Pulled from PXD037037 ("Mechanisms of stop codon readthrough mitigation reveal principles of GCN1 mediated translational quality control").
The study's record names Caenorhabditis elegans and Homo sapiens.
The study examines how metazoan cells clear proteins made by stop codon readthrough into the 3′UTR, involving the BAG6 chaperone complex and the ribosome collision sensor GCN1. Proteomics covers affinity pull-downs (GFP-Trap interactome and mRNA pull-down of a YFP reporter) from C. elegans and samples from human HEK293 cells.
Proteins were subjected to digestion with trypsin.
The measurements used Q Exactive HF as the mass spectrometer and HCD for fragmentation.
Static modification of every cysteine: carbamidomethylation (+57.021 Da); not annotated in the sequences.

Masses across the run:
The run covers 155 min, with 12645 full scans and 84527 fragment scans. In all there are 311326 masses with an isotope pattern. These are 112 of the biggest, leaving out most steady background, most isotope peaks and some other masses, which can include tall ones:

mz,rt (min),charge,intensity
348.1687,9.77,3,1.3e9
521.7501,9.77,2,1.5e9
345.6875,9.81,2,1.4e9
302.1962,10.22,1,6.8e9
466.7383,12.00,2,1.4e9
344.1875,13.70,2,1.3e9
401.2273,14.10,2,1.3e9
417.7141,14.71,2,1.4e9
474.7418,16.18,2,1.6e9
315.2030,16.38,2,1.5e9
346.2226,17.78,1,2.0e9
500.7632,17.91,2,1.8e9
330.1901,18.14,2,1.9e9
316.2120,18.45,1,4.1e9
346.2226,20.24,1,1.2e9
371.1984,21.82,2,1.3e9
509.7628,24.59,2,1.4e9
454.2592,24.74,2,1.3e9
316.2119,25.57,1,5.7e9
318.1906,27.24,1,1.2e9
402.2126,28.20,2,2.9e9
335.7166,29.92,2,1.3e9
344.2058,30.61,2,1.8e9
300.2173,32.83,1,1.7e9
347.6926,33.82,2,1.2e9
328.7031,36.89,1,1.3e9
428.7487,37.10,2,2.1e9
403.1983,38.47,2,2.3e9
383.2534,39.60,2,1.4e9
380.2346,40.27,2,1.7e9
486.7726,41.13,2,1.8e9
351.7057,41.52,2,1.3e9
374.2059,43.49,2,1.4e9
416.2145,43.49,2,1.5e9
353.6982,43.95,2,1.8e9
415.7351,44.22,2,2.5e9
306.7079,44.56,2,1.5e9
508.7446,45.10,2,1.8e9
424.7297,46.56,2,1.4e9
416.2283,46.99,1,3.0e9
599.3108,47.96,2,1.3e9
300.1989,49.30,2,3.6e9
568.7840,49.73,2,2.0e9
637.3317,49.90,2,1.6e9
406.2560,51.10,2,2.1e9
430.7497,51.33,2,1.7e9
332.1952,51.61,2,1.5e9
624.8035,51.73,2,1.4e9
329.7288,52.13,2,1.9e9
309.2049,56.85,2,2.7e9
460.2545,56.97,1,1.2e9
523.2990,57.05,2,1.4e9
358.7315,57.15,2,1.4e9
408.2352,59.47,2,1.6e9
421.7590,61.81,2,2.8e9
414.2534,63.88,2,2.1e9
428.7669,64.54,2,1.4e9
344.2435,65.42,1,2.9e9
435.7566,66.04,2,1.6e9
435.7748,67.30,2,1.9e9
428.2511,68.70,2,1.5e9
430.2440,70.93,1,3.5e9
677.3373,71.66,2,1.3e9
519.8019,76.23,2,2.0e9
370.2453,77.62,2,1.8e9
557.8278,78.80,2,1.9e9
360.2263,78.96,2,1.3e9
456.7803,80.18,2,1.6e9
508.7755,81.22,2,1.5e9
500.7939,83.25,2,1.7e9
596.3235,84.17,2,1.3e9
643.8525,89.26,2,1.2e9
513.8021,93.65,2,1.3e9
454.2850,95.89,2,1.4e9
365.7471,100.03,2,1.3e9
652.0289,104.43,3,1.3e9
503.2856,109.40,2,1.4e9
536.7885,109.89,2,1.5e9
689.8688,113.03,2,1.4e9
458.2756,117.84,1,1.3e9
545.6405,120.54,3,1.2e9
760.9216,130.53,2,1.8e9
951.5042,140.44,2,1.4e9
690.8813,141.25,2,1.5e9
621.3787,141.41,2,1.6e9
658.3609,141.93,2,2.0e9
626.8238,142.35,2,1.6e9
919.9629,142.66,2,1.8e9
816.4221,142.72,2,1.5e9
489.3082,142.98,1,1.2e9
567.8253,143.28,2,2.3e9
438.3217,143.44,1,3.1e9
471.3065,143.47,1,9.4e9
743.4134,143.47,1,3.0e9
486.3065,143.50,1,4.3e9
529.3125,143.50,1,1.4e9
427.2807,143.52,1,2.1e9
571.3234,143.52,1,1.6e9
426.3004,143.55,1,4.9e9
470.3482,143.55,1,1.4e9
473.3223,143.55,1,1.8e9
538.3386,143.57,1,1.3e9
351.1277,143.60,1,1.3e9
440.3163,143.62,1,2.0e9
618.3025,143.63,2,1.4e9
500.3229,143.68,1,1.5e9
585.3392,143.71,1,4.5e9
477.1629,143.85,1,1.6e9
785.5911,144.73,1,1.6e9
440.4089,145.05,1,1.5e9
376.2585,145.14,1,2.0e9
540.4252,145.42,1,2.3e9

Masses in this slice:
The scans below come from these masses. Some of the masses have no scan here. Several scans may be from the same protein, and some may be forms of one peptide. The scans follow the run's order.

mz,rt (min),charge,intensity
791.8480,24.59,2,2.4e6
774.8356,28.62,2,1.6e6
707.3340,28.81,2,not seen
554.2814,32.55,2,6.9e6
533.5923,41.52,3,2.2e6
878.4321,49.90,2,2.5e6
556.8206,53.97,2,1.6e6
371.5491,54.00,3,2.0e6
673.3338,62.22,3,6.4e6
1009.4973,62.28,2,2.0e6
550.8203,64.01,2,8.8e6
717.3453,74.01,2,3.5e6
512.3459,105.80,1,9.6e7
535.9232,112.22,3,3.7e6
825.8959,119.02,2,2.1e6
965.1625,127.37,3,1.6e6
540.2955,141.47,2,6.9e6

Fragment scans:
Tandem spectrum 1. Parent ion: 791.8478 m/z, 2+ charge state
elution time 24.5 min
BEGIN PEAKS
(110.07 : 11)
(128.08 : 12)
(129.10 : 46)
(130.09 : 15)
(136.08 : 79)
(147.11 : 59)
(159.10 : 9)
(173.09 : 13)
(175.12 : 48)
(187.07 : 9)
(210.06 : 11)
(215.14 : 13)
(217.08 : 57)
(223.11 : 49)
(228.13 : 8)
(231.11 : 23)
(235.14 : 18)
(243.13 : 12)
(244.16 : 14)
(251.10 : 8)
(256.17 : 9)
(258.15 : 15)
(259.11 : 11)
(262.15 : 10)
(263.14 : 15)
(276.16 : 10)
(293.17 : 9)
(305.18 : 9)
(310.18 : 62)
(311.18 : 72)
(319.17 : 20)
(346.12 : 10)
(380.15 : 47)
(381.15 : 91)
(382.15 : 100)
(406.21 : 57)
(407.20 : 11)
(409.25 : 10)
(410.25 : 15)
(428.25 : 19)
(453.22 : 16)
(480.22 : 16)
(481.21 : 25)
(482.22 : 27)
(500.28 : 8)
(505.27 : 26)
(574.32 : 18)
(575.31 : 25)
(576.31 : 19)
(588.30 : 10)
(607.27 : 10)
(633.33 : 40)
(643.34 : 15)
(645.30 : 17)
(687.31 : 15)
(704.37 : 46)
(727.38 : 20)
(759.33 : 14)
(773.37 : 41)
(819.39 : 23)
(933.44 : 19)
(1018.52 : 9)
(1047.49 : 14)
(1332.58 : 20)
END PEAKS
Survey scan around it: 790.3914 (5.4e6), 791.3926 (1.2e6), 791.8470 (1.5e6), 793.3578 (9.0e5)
Explained peaks: -
Leading candidate: not identified

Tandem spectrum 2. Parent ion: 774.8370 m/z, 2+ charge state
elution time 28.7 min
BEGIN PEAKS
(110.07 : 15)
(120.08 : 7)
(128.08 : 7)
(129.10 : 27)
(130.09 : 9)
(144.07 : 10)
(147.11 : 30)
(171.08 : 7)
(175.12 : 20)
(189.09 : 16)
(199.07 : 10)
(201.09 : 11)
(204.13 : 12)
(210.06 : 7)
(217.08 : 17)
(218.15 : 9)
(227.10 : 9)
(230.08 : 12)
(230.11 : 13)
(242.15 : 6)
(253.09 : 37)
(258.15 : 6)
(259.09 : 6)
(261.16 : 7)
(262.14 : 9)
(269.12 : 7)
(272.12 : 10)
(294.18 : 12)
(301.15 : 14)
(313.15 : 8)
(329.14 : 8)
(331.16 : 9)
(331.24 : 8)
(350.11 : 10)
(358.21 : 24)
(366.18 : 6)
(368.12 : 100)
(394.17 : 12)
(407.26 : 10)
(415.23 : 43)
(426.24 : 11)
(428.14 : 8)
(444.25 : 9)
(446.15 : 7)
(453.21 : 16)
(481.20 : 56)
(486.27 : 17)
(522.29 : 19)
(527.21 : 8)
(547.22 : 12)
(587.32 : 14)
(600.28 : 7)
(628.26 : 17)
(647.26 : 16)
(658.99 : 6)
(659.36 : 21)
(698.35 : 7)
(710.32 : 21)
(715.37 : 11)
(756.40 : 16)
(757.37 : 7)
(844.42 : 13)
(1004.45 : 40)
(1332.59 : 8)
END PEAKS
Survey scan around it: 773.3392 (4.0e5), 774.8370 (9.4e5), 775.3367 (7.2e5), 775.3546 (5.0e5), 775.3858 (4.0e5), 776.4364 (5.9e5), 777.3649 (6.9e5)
Explained peaks: {"147.11": "y1", "204.13": "y2", "261.16": "y3", "358.21": "y4", "415.23": "y5", "486.27": "y6", "587.32": "y7", "715.37": "y8", "844.42": "y9", "1004.45": "y10", "1332.59": "y14", "217.08": "b2", "446.15": "b5", "129.10": "y1-18", "130.09": "y1-17", "698.35": "y8-17", "600.28": "y13-18^2+", "199.07": "b2-18", "428.14": "b5-18", "527.21": "b6-18", "189.09": "a2", "230.08": "N[+0.9840]GG internal", "230.11": "TAG internal", "269.12": "GPGG internal", "301.15": "QTA internal", "329.14": "N[+0.9840]GGV internal"}
Leading candidate: DTN[+0.9840]GGVCEQTAGPGGK
Estimated confidence: confident
Source protein: Acyl-CoA dehydrogenase family member 9, mitochondrial (acdh-13, H2KYN3)

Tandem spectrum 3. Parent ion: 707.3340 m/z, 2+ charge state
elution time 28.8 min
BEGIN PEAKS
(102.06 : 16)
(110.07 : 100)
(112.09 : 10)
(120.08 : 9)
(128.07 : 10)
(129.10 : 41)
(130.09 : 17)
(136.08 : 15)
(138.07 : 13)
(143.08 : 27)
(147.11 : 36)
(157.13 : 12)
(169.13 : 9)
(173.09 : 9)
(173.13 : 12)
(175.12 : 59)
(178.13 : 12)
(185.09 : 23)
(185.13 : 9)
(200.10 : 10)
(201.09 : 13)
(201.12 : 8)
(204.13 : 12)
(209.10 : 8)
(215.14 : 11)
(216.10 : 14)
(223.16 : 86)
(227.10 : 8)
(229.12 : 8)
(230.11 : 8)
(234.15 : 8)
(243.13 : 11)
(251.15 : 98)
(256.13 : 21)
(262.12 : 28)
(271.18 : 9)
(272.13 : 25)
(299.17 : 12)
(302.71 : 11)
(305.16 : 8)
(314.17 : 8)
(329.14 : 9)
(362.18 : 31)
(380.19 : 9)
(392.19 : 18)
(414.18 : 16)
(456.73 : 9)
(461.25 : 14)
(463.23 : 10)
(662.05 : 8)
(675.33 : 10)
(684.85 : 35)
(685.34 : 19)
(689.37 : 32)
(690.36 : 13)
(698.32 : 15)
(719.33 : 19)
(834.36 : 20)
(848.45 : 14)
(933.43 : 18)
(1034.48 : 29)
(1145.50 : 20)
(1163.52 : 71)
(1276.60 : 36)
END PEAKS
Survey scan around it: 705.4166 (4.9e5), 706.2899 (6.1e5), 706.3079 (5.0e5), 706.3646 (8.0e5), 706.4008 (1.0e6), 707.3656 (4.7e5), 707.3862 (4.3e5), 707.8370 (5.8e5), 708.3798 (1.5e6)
Explained peaks: {"175.12": "y1", "461.25": "y4", "719.33": "y6", "834.36": "y7", "933.43": "y8", "1034.48": "y9", "1163.52": "y10", "1276.60": "y11", "251.15": "b2", "380.19": "b3", "1145.50": "y10-18", "362.18": "b3-18", "463.23": "b4-18", "223.16": "a2", "698.32": "parent-18^2+", "173.09": "EA-28 internal", "173.13": "TV-28 internal", "200.10": "AQ internal", "201.09": "EA internal", "201.12": "TV internal", "215.14": "LE-28 internal", "216.10": "QS internal", "243.13": "LE internal", "329.14": "EAQ internal", "102.06": "Imm-E", "110.07": "Imm-H", "112.09": "Imm-R-17"}
Leading candidate: HLETVDEEAQSR
Estimated confidence: confident
Source protein: Dolichyl-phosphate-mannose--protein mannosyltransferase (CELE_Y65B4BL.4, Q9N304)

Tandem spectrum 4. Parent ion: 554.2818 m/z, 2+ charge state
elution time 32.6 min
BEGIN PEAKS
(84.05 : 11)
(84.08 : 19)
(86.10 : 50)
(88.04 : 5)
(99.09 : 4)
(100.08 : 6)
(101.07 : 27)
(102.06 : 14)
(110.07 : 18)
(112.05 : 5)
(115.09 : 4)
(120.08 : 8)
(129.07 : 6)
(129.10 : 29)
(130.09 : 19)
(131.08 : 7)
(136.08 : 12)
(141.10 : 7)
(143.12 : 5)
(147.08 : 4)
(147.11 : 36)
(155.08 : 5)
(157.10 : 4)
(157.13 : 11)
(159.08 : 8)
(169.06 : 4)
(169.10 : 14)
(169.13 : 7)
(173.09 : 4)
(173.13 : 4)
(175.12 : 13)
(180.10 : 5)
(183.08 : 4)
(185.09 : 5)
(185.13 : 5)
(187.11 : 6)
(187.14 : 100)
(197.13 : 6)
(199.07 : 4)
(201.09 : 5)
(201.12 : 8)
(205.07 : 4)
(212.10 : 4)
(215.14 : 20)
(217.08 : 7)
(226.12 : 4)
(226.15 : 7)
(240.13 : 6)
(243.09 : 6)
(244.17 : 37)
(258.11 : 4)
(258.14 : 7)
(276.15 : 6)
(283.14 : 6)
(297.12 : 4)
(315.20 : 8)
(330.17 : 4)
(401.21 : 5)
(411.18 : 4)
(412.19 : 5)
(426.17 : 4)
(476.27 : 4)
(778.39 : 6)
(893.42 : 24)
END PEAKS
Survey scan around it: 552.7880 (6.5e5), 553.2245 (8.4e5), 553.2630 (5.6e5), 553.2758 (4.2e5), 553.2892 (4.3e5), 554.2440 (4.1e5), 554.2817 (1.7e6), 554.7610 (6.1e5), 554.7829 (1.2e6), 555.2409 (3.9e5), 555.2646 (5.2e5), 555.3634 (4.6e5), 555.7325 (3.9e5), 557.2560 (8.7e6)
Explained peaks: {"147.11": "y1", "276.15": "y2", "476.27": "y4", "778.39": "y7", "893.42": "y8", "215.14": "b2", "330.17": "b3", "129.10": "y1-18", "130.09": "y1-17", "258.14": "y2-18", "197.13": "b2-18", "187.14": "a2", "84.05": "Imm-E-18", "84.08": "Imm-K-17", "86.10": "Imm-L/I", "88.04": "Imm-D", "102.06": "Imm-E"}
Leading candidate: TLDNTSSIEK
Estimated confidence: confident
Source protein: Acyl-CoA dehydrogenase family member 9, mitochondrial (acdh-13, H2KYN3)

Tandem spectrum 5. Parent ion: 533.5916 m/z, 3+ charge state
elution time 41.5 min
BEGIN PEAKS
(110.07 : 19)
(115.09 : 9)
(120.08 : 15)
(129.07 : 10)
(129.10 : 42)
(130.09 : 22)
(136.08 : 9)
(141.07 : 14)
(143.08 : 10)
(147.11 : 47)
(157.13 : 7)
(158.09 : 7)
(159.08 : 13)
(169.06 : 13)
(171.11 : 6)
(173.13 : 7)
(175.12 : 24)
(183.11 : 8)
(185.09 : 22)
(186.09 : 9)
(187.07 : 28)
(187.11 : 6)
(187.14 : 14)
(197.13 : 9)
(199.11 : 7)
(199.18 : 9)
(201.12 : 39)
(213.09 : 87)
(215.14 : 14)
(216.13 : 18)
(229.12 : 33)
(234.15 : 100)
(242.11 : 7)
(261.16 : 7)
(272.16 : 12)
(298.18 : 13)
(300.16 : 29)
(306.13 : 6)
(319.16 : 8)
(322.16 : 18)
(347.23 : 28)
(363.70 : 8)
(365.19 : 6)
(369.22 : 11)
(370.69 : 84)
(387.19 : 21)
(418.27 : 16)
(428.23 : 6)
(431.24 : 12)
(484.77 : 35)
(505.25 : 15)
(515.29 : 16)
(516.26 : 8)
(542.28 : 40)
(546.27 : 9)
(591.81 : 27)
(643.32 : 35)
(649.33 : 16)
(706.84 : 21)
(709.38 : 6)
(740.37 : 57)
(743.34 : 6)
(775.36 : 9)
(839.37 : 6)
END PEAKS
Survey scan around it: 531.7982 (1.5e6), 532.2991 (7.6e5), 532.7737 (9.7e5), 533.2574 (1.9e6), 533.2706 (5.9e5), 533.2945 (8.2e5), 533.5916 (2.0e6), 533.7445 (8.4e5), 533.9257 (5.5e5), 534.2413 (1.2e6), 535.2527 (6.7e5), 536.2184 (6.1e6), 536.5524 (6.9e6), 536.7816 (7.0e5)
Explained peaks: {"175.12": "y1", "369.22": "y3", "363.70": "y6^2+", "428.23": "y7^2+", "484.77": "y8^2+", "542.28": "y9^2+", "591.81": "y10^2+", "649.33": "y11^2+", "706.84": "y12^2+", "186.09": "b2", "709.38": "y6-17", "169.06": "b2-17", "158.09": "a2"}
Leading candidate: ANDDVDLESNRPPR via the M+1 peak
Estimated confidence: confident
Source protein: Teneurin-m (CELE_Y106G6G.4, Q9XWA9)

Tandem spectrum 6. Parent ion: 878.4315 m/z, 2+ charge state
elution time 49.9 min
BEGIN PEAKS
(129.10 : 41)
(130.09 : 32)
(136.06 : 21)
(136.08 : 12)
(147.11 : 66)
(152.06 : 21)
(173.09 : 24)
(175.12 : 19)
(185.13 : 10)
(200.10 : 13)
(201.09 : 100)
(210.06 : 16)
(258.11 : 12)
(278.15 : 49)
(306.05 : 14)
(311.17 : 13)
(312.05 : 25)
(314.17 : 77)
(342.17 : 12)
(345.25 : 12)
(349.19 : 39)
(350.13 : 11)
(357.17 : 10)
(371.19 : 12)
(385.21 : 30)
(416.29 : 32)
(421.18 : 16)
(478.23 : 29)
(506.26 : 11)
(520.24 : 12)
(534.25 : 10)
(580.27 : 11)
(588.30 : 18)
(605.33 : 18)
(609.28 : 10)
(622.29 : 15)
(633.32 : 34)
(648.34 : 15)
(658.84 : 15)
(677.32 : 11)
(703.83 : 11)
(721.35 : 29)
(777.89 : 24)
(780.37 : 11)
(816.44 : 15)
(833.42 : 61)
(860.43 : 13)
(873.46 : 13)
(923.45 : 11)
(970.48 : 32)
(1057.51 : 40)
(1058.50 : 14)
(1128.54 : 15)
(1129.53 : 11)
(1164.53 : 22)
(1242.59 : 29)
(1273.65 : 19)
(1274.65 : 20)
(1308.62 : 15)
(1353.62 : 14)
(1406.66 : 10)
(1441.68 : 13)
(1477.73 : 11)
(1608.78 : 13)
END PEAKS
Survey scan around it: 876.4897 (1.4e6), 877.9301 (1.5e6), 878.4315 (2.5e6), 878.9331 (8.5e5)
Explained peaks: {"147.11": "y1", "278.15": "y2", "349.19": "y3", "478.23": "y4", "648.34": "y6", "833.42": "y8", "970.48": "y9", "1057.51": "y10", "1128.54": "y11", "1242.59": "y12", "1441.68": "y14", "721.35": "y14^2+", "777.89": "y15^2+", "201.09": "b2", "314.17": "b3", "385.21": "b4", "1164.53": "b12", "1406.66": "b14", "703.83": "b14^2+", "1477.73": "b15", "129.10": "y1-18", "130.09": "y1-17", "520.24": "y10-18^2+", "1353.62": "y13-17", "677.32": "y13-17^2+", "173.09": "a2", "185.13": "LA internal", "200.10": "AQ internal", "371.19": "GIEA internal"}
Leading candidate: AELAQNASHGQGIEAMK via the M+1 peak
Estimated confidence: confident
Source protein: Small ribosomal subunit protein mS26 (mrps-26, Q95QS3)

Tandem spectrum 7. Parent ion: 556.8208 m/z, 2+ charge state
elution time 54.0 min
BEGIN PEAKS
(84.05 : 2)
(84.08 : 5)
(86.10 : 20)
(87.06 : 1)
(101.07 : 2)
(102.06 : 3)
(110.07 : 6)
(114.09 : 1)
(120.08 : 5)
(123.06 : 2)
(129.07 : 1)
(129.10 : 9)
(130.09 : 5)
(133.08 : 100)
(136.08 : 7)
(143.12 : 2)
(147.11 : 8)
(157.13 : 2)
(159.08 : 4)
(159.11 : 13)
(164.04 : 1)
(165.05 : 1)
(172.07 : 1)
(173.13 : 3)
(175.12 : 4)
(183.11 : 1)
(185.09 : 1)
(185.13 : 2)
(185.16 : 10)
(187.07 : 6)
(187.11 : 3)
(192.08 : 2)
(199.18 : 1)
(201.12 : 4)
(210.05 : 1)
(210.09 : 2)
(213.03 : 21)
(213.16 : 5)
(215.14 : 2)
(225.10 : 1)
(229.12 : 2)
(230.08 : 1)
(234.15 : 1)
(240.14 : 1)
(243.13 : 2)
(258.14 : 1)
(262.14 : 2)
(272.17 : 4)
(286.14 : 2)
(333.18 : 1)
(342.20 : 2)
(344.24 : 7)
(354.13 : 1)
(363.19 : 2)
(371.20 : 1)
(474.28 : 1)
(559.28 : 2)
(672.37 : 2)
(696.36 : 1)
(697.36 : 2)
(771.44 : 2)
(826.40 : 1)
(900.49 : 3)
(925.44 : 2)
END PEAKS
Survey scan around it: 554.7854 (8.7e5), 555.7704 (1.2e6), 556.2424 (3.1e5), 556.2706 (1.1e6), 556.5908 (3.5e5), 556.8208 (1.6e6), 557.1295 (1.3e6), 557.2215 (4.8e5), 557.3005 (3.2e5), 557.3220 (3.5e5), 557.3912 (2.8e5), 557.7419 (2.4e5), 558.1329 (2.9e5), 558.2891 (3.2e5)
Explained peaks: {"147.11": "y1", "234.15": "y2", "371.20": "y3", "559.28": "y5", "672.37": "y6", "771.44": "y7", "900.49": "y8", "213.16": "b2", "342.20": "b3", "129.10": "y1-18", "130.09": "y1-17", "185.16": "a2", "84.05": "Imm-E-18", "84.08": "Imm-K-17", "86.10": "Imm-L/I", "102.06": "Imm-E", "110.07": "Imm-H"}
Leading candidate: VLEVLTSHSK
Estimated confidence: confident
Source protein: Major facilitator superfamily (MFS) profile domain-containing protein (oat-1, G5EDU0)

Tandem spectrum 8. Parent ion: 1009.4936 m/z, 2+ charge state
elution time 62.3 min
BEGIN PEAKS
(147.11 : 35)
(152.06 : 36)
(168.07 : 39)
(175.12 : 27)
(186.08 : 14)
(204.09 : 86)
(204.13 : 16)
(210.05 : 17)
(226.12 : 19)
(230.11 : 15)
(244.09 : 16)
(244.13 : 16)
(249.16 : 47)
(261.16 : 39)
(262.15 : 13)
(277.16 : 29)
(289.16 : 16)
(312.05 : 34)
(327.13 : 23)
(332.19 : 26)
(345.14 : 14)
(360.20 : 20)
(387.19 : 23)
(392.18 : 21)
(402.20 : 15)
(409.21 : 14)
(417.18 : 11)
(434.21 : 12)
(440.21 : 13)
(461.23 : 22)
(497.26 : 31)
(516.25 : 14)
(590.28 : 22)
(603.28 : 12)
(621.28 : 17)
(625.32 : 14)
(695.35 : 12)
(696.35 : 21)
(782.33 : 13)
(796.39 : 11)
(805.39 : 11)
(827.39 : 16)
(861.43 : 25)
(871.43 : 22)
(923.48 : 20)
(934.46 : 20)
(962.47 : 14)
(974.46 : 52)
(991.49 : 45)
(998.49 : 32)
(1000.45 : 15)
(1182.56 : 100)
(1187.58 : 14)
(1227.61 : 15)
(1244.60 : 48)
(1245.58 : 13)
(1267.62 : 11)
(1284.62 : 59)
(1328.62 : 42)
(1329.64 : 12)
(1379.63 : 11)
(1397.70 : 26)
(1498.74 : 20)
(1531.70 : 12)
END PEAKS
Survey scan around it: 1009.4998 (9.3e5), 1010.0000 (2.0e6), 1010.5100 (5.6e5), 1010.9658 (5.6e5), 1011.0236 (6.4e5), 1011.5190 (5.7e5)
Explained peaks: {"147.11": "y1", "261.16": "y2", "332.19": "y3", "461.23": "y4", "590.28": "y5", "861.43": "y8", "998.49": "y9", "1227.61": "y11", "1284.62": "y12", "1397.70": "y13", "1498.74": "y14", "871.43": "y16^2+", "277.16": "b2", "392.18": "b3", "621.28": "b5", "244.13": "y2-17", "805.39": "y15-17^2+", "603.28": "b5-18", "249.16": "a2", "327.13": "DQT-18 internal", "345.14": "DQT internal"}
Leading candidate: LYDQTLGTQHGTIEEANK
Estimated confidence: confident
Source protein: Small ribosomal subunit protein mS26 (mrps-26, Q95QS3)

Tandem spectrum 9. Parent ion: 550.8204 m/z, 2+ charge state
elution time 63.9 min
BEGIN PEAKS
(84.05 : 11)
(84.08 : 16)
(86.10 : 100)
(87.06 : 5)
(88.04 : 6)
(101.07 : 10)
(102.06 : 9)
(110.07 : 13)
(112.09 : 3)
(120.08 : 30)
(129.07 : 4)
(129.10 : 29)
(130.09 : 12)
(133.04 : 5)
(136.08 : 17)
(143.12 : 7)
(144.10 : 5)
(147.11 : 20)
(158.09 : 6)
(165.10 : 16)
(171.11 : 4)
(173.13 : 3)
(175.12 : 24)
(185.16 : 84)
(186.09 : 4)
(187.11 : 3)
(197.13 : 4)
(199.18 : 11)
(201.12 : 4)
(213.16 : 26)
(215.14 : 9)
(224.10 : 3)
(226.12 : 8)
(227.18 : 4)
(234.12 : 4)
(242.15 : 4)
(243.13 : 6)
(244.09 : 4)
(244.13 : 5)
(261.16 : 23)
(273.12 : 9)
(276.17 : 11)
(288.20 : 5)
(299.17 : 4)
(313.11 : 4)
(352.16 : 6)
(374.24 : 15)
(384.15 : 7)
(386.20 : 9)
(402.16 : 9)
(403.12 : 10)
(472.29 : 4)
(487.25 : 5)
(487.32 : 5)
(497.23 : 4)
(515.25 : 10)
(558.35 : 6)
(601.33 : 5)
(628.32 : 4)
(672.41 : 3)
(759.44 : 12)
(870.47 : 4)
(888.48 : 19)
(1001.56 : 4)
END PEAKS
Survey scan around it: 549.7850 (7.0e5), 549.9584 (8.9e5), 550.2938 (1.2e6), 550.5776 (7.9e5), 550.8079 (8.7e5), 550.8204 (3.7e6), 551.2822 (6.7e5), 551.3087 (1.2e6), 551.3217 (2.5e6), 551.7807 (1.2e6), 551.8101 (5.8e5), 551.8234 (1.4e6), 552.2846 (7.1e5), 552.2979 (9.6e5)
Explained peaks: {"147.11": "y1", "261.16": "y2", "374.24": "y3", "487.32": "y4", "558.35": "y5", "672.41": "y6", "759.44": "y7", "888.48": "y8", "1001.56": "y9", "213.16": "b2", "129.10": "y1-18", "130.09": "y1-17", "244.13": "y2-17", "870.47": "y8-18", "185.16": "a2", "158.09": "NA-28 internal", "186.09": "NA internal", "199.18": "LI-28 internal", "215.14": "LE-28 internal", "227.18": "LI internal", "243.13": "LE internal", "273.12": "SNA internal", "299.17": "NAL internal", "386.20": "SNAL internal", "402.16": "ESNA internal", "84.05": "Imm-E-18", "84.08": "Imm-K-17", "86.10": "Imm-L/I", "87.06": "Imm-N", "102.06": "Imm-E"}
Leading candidate: VLESNALINK
Estimated confidence: confident
Source protein: CYtochrome P450 family (cyp-37a1, Q9XVA6)

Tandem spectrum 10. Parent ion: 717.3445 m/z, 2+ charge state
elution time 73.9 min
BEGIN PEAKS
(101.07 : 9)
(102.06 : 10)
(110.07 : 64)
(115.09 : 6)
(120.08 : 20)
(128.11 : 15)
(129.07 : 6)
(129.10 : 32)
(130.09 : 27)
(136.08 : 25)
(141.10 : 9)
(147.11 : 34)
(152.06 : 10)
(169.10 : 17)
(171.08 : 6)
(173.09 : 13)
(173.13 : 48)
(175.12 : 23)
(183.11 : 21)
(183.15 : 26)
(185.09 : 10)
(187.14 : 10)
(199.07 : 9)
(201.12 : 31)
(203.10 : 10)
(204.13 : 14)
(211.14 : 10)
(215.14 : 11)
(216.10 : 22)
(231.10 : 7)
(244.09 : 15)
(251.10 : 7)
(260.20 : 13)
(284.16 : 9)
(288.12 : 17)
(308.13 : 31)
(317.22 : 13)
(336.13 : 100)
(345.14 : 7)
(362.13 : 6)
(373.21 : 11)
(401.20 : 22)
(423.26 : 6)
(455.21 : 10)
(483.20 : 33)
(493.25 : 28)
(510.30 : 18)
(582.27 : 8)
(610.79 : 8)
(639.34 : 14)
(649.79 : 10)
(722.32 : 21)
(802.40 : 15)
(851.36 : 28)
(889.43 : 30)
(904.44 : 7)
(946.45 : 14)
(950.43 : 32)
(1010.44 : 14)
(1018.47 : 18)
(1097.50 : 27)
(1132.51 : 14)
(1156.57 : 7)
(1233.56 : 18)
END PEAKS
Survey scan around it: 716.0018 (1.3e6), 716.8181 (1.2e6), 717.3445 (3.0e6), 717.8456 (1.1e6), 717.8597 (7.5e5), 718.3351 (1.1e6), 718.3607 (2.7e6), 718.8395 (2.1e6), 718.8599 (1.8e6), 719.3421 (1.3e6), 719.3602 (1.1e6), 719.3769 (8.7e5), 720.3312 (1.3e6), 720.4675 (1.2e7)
Explained peaks: {"147.11": "y1", "260.20": "y2", "423.26": "y3", "510.30": "y4", "639.34": "y5", "802.40": "y6", "889.43": "y7", "1018.47": "y8", "1132.51": "y9", "1233.56": "y10", "201.12": "b2", "129.10": "y1-18", "130.09": "y1-17", "183.11": "b2-18", "284.16": "b3-18", "173.13": "a2", "345.14": "TNE internal", "102.06": "Imm-E", "136.08": "Imm-Y"}
Leading candidate: VTTNESYESYIK
Estimated confidence: confident
Source protein: Torsin-1B (CELE_T09B4.2, O02163)

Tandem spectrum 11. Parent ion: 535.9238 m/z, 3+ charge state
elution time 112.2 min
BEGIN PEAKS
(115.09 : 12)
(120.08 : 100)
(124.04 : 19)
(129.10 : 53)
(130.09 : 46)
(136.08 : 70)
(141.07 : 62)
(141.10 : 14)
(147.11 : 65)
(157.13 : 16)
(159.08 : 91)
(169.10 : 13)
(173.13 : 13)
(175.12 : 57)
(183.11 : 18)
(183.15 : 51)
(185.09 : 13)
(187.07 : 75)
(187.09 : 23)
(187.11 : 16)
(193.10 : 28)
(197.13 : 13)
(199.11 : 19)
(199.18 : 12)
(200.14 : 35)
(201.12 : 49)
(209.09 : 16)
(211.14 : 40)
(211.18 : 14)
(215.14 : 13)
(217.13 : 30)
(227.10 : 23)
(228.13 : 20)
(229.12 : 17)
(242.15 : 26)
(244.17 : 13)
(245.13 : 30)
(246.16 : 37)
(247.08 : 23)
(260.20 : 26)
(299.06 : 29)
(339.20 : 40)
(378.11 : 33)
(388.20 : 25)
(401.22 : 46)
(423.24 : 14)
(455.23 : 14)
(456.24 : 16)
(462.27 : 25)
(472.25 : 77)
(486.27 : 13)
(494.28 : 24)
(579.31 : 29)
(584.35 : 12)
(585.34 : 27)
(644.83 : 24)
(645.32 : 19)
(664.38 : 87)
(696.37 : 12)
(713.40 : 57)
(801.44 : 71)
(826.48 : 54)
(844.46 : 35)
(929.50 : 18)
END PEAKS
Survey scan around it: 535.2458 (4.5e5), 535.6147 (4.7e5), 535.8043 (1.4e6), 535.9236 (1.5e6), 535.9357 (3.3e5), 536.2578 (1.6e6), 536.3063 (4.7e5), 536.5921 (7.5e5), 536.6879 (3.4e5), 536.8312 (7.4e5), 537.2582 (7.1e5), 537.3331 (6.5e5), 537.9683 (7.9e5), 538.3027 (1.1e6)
Explained peaks: {"175.12": "y1", "423.24": "y3", "494.28": "y4", "664.38": "y6", "801.44": "y7", "401.22": "y7^2+", "929.50": "y8", "579.31": "y10^2+", "644.83": "y11^2+", "187.07": "b2", "456.24": "y8-18^2+", "159.08": "a2", "242.15": "GLA internal", "378.11": "MMD internal", "120.08": "Imm-F"}
Leading candidate: GEMMDLQHGLAFTR
Estimated confidence: confident
Source protein: L-lactate dehydrogenase (ldh-1, Q27888)
Probable second peptide in the scan: FPLQIPEAR (2+), giving b2 245.13, y2 246.16, y4 472.25, b4 486.27, y5 585.34, y6 713.40, y7 826.48

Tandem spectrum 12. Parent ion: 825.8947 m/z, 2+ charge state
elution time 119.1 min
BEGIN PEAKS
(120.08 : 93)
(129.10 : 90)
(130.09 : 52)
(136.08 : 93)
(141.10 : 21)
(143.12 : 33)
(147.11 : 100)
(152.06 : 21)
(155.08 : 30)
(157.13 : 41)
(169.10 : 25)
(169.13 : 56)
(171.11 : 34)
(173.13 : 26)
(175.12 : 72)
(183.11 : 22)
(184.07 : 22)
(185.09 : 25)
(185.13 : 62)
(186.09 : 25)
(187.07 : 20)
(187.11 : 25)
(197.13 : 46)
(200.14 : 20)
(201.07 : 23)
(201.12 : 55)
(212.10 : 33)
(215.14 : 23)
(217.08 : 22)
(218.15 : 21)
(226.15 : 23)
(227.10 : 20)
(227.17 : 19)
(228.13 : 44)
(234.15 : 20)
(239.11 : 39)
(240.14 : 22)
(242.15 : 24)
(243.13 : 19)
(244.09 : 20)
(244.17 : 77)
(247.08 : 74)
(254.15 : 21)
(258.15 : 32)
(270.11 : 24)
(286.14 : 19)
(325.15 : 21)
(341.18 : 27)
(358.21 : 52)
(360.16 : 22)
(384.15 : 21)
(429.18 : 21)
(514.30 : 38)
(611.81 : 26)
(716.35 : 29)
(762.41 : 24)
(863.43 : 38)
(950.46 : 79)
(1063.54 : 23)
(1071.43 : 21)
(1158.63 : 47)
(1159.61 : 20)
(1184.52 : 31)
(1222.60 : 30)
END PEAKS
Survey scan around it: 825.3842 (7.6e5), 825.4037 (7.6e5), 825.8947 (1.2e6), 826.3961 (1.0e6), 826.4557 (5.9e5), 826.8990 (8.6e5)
Explained peaks: {"147.11": "y1", "244.17": "y2", "358.21": "y3", "514.30": "y5", "716.35": "y7", "863.43": "y8", "950.46": "y9", "1063.54": "y10", "247.08": "b2", "360.16": "b3", "129.10": "y1-18", "130.09": "y1-17", "226.15": "y2-18", "341.18": "y3-17", "120.08": "Imm-F"}
Leading candidate: MDLNNLSFSDGVNPK
Estimated confidence: confident
Source protein: Teneurin-m (CELE_Y106G6G.4, Q9XWA9)

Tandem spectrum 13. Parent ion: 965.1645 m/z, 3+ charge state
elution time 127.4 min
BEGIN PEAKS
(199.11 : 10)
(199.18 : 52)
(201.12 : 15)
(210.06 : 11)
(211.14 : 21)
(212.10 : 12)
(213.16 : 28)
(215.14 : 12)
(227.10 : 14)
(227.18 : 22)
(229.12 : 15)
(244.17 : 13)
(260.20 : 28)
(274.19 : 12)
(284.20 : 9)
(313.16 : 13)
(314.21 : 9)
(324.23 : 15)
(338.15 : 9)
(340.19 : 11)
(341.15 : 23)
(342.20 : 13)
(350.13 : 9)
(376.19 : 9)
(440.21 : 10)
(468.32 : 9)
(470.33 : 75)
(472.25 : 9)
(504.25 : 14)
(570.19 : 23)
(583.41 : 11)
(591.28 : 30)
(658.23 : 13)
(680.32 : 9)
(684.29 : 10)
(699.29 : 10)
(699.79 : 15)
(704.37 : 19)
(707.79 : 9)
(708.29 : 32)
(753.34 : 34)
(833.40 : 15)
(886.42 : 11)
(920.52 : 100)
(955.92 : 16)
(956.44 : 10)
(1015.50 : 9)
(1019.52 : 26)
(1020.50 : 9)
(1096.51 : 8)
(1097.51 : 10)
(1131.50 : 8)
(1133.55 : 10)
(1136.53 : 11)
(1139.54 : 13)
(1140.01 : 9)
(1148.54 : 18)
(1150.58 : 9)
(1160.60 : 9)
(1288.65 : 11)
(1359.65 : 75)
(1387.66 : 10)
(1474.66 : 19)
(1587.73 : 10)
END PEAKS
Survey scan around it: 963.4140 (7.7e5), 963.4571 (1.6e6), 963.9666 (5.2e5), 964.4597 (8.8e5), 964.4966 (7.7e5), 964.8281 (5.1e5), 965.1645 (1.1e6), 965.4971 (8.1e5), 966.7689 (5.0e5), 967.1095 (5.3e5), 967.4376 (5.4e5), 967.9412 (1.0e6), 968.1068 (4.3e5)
Explained peaks: -
Leading candidate: no confident match

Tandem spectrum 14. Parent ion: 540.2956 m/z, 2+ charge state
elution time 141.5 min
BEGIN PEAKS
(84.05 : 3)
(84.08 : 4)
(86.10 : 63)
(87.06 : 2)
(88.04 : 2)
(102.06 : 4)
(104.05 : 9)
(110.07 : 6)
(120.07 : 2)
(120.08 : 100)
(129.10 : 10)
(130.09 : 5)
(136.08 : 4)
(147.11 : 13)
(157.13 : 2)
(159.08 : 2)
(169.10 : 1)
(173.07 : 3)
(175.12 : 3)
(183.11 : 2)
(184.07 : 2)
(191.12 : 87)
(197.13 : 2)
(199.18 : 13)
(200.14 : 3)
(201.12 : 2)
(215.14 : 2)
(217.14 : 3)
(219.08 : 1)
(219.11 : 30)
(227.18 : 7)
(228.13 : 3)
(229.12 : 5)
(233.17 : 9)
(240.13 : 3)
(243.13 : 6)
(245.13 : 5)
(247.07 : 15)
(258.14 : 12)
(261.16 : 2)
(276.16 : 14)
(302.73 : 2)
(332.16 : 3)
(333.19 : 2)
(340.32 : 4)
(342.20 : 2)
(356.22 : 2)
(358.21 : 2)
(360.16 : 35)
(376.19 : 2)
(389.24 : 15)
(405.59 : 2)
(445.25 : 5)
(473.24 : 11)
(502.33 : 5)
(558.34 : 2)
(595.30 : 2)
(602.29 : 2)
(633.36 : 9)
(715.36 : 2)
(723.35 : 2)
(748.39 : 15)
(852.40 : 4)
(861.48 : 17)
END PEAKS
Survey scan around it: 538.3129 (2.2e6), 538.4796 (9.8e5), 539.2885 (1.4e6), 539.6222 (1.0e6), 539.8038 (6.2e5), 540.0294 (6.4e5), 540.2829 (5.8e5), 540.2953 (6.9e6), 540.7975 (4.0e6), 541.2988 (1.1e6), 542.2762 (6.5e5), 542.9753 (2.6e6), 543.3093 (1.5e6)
Explained peaks: {"147.11": "y1", "276.16": "y2", "389.24": "y3", "502.33": "y4", "633.36": "y5", "748.39": "y6", "861.48": "y7", "219.11": "b2", "129.10": "y1-18", "130.09": "y1-17", "258.14": "y2-18", "191.12": "a2", "199.18": "LI-28 internal", "201.12": "LD-28 internal", "215.14": "IE-28 internal", "217.14": "ML-28 internal", "219.08": "DM-28 internal", "227.18": "LI internal", "229.12": "LD internal", "233.17": "FL-28 internal", "243.13": "IE internal", "245.13": "ML internal", "247.07": "DM internal", "261.16": "FL internal", "356.22": "LIE internal", "358.21": "MLI internal", "360.16": "LDM internal", "376.19": "FLD internal", "473.24": "LDML internal", "84.05": "Imm-E-18", "84.08": "Imm-K-17", "86.10": "Imm-L/I", "88.04": "Imm-D", "102.06": "Imm-E", "104.05": "Imm-M", "120.08": "Imm-F"}
Leading candidate: AFLDMLIEK
Estimated confidence: confident
Source protein: CYtochrome P450 family (cyp-37a1, Q9XVA6)

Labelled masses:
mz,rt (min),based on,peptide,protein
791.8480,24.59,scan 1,not assigned,-
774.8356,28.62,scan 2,DTN[+0.9840]GGVCEQTAGPGGK,acdh-13
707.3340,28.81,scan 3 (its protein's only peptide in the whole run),HLETVDEEAQSR,Dolichyl-phosphate-mannose--protein mannosyltransferase (Q9N304) (rests on one peptide)
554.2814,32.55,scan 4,TLDNTSSIEK,acdh-13
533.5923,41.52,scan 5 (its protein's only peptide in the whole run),ANDDVDLESNRPPR via the M+1 peak,Teneurin-m (Q9XWA9) (rests on one peptide)
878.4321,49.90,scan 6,AELAQNASHGQGIEAMK via the M+1 peak,mrps-26
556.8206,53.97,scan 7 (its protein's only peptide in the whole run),VLEVLTSHSK,oat-1 (rests on one peptide)
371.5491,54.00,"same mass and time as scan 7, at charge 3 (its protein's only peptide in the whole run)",VLEVLTSHSK,oat-1 (rests on one peptide)
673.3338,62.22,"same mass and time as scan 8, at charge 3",LYDQTLGTQHGTIEEANK,mrps-26
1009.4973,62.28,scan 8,LYDQTLGTQHGTIEEANK,mrps-26
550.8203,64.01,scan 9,VLESNALINK,cyp-37a1
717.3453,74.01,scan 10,VTTNESYESYIK,Torsin-1B (O02163)
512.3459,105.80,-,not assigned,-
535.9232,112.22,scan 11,GEMMDLQHGLAFTR,ldh-1
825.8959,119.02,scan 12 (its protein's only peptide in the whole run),MDLNNLSFSDGVNPK,Teneurin-m (Q9XWA9) (rests on one peptide)
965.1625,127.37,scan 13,not assigned,-
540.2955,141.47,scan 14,AFLDMLIEK,cyp-37a1

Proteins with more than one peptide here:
- Scans 2 and 4: 2 peptides of Acyl-CoA dehydrogenase family member 9, mitochondrial (acdh-13, H2KYN3). These scans cover residues 41-50 and 196-211 of its 617 residues.
- Scans 5 and 12: 2 peptides of Teneurin-m (CELE_Y106G6G.4, Q9XWA9). These scans cover residues 47-75 of its 315 residues.
- Scans 6 and 8: 2 peptides of Small ribosomal subunit protein mS26 (mrps-26, Q95QS3). These scans cover residues 93-109 and 232-249 of its 255 residues.
- Scans 9 and 14: 2 peptides of CYtochrome P450 family (cyp-37a1, Q9XVA6). These scans cover residues 101-110 and 286-294 of its 508 residues.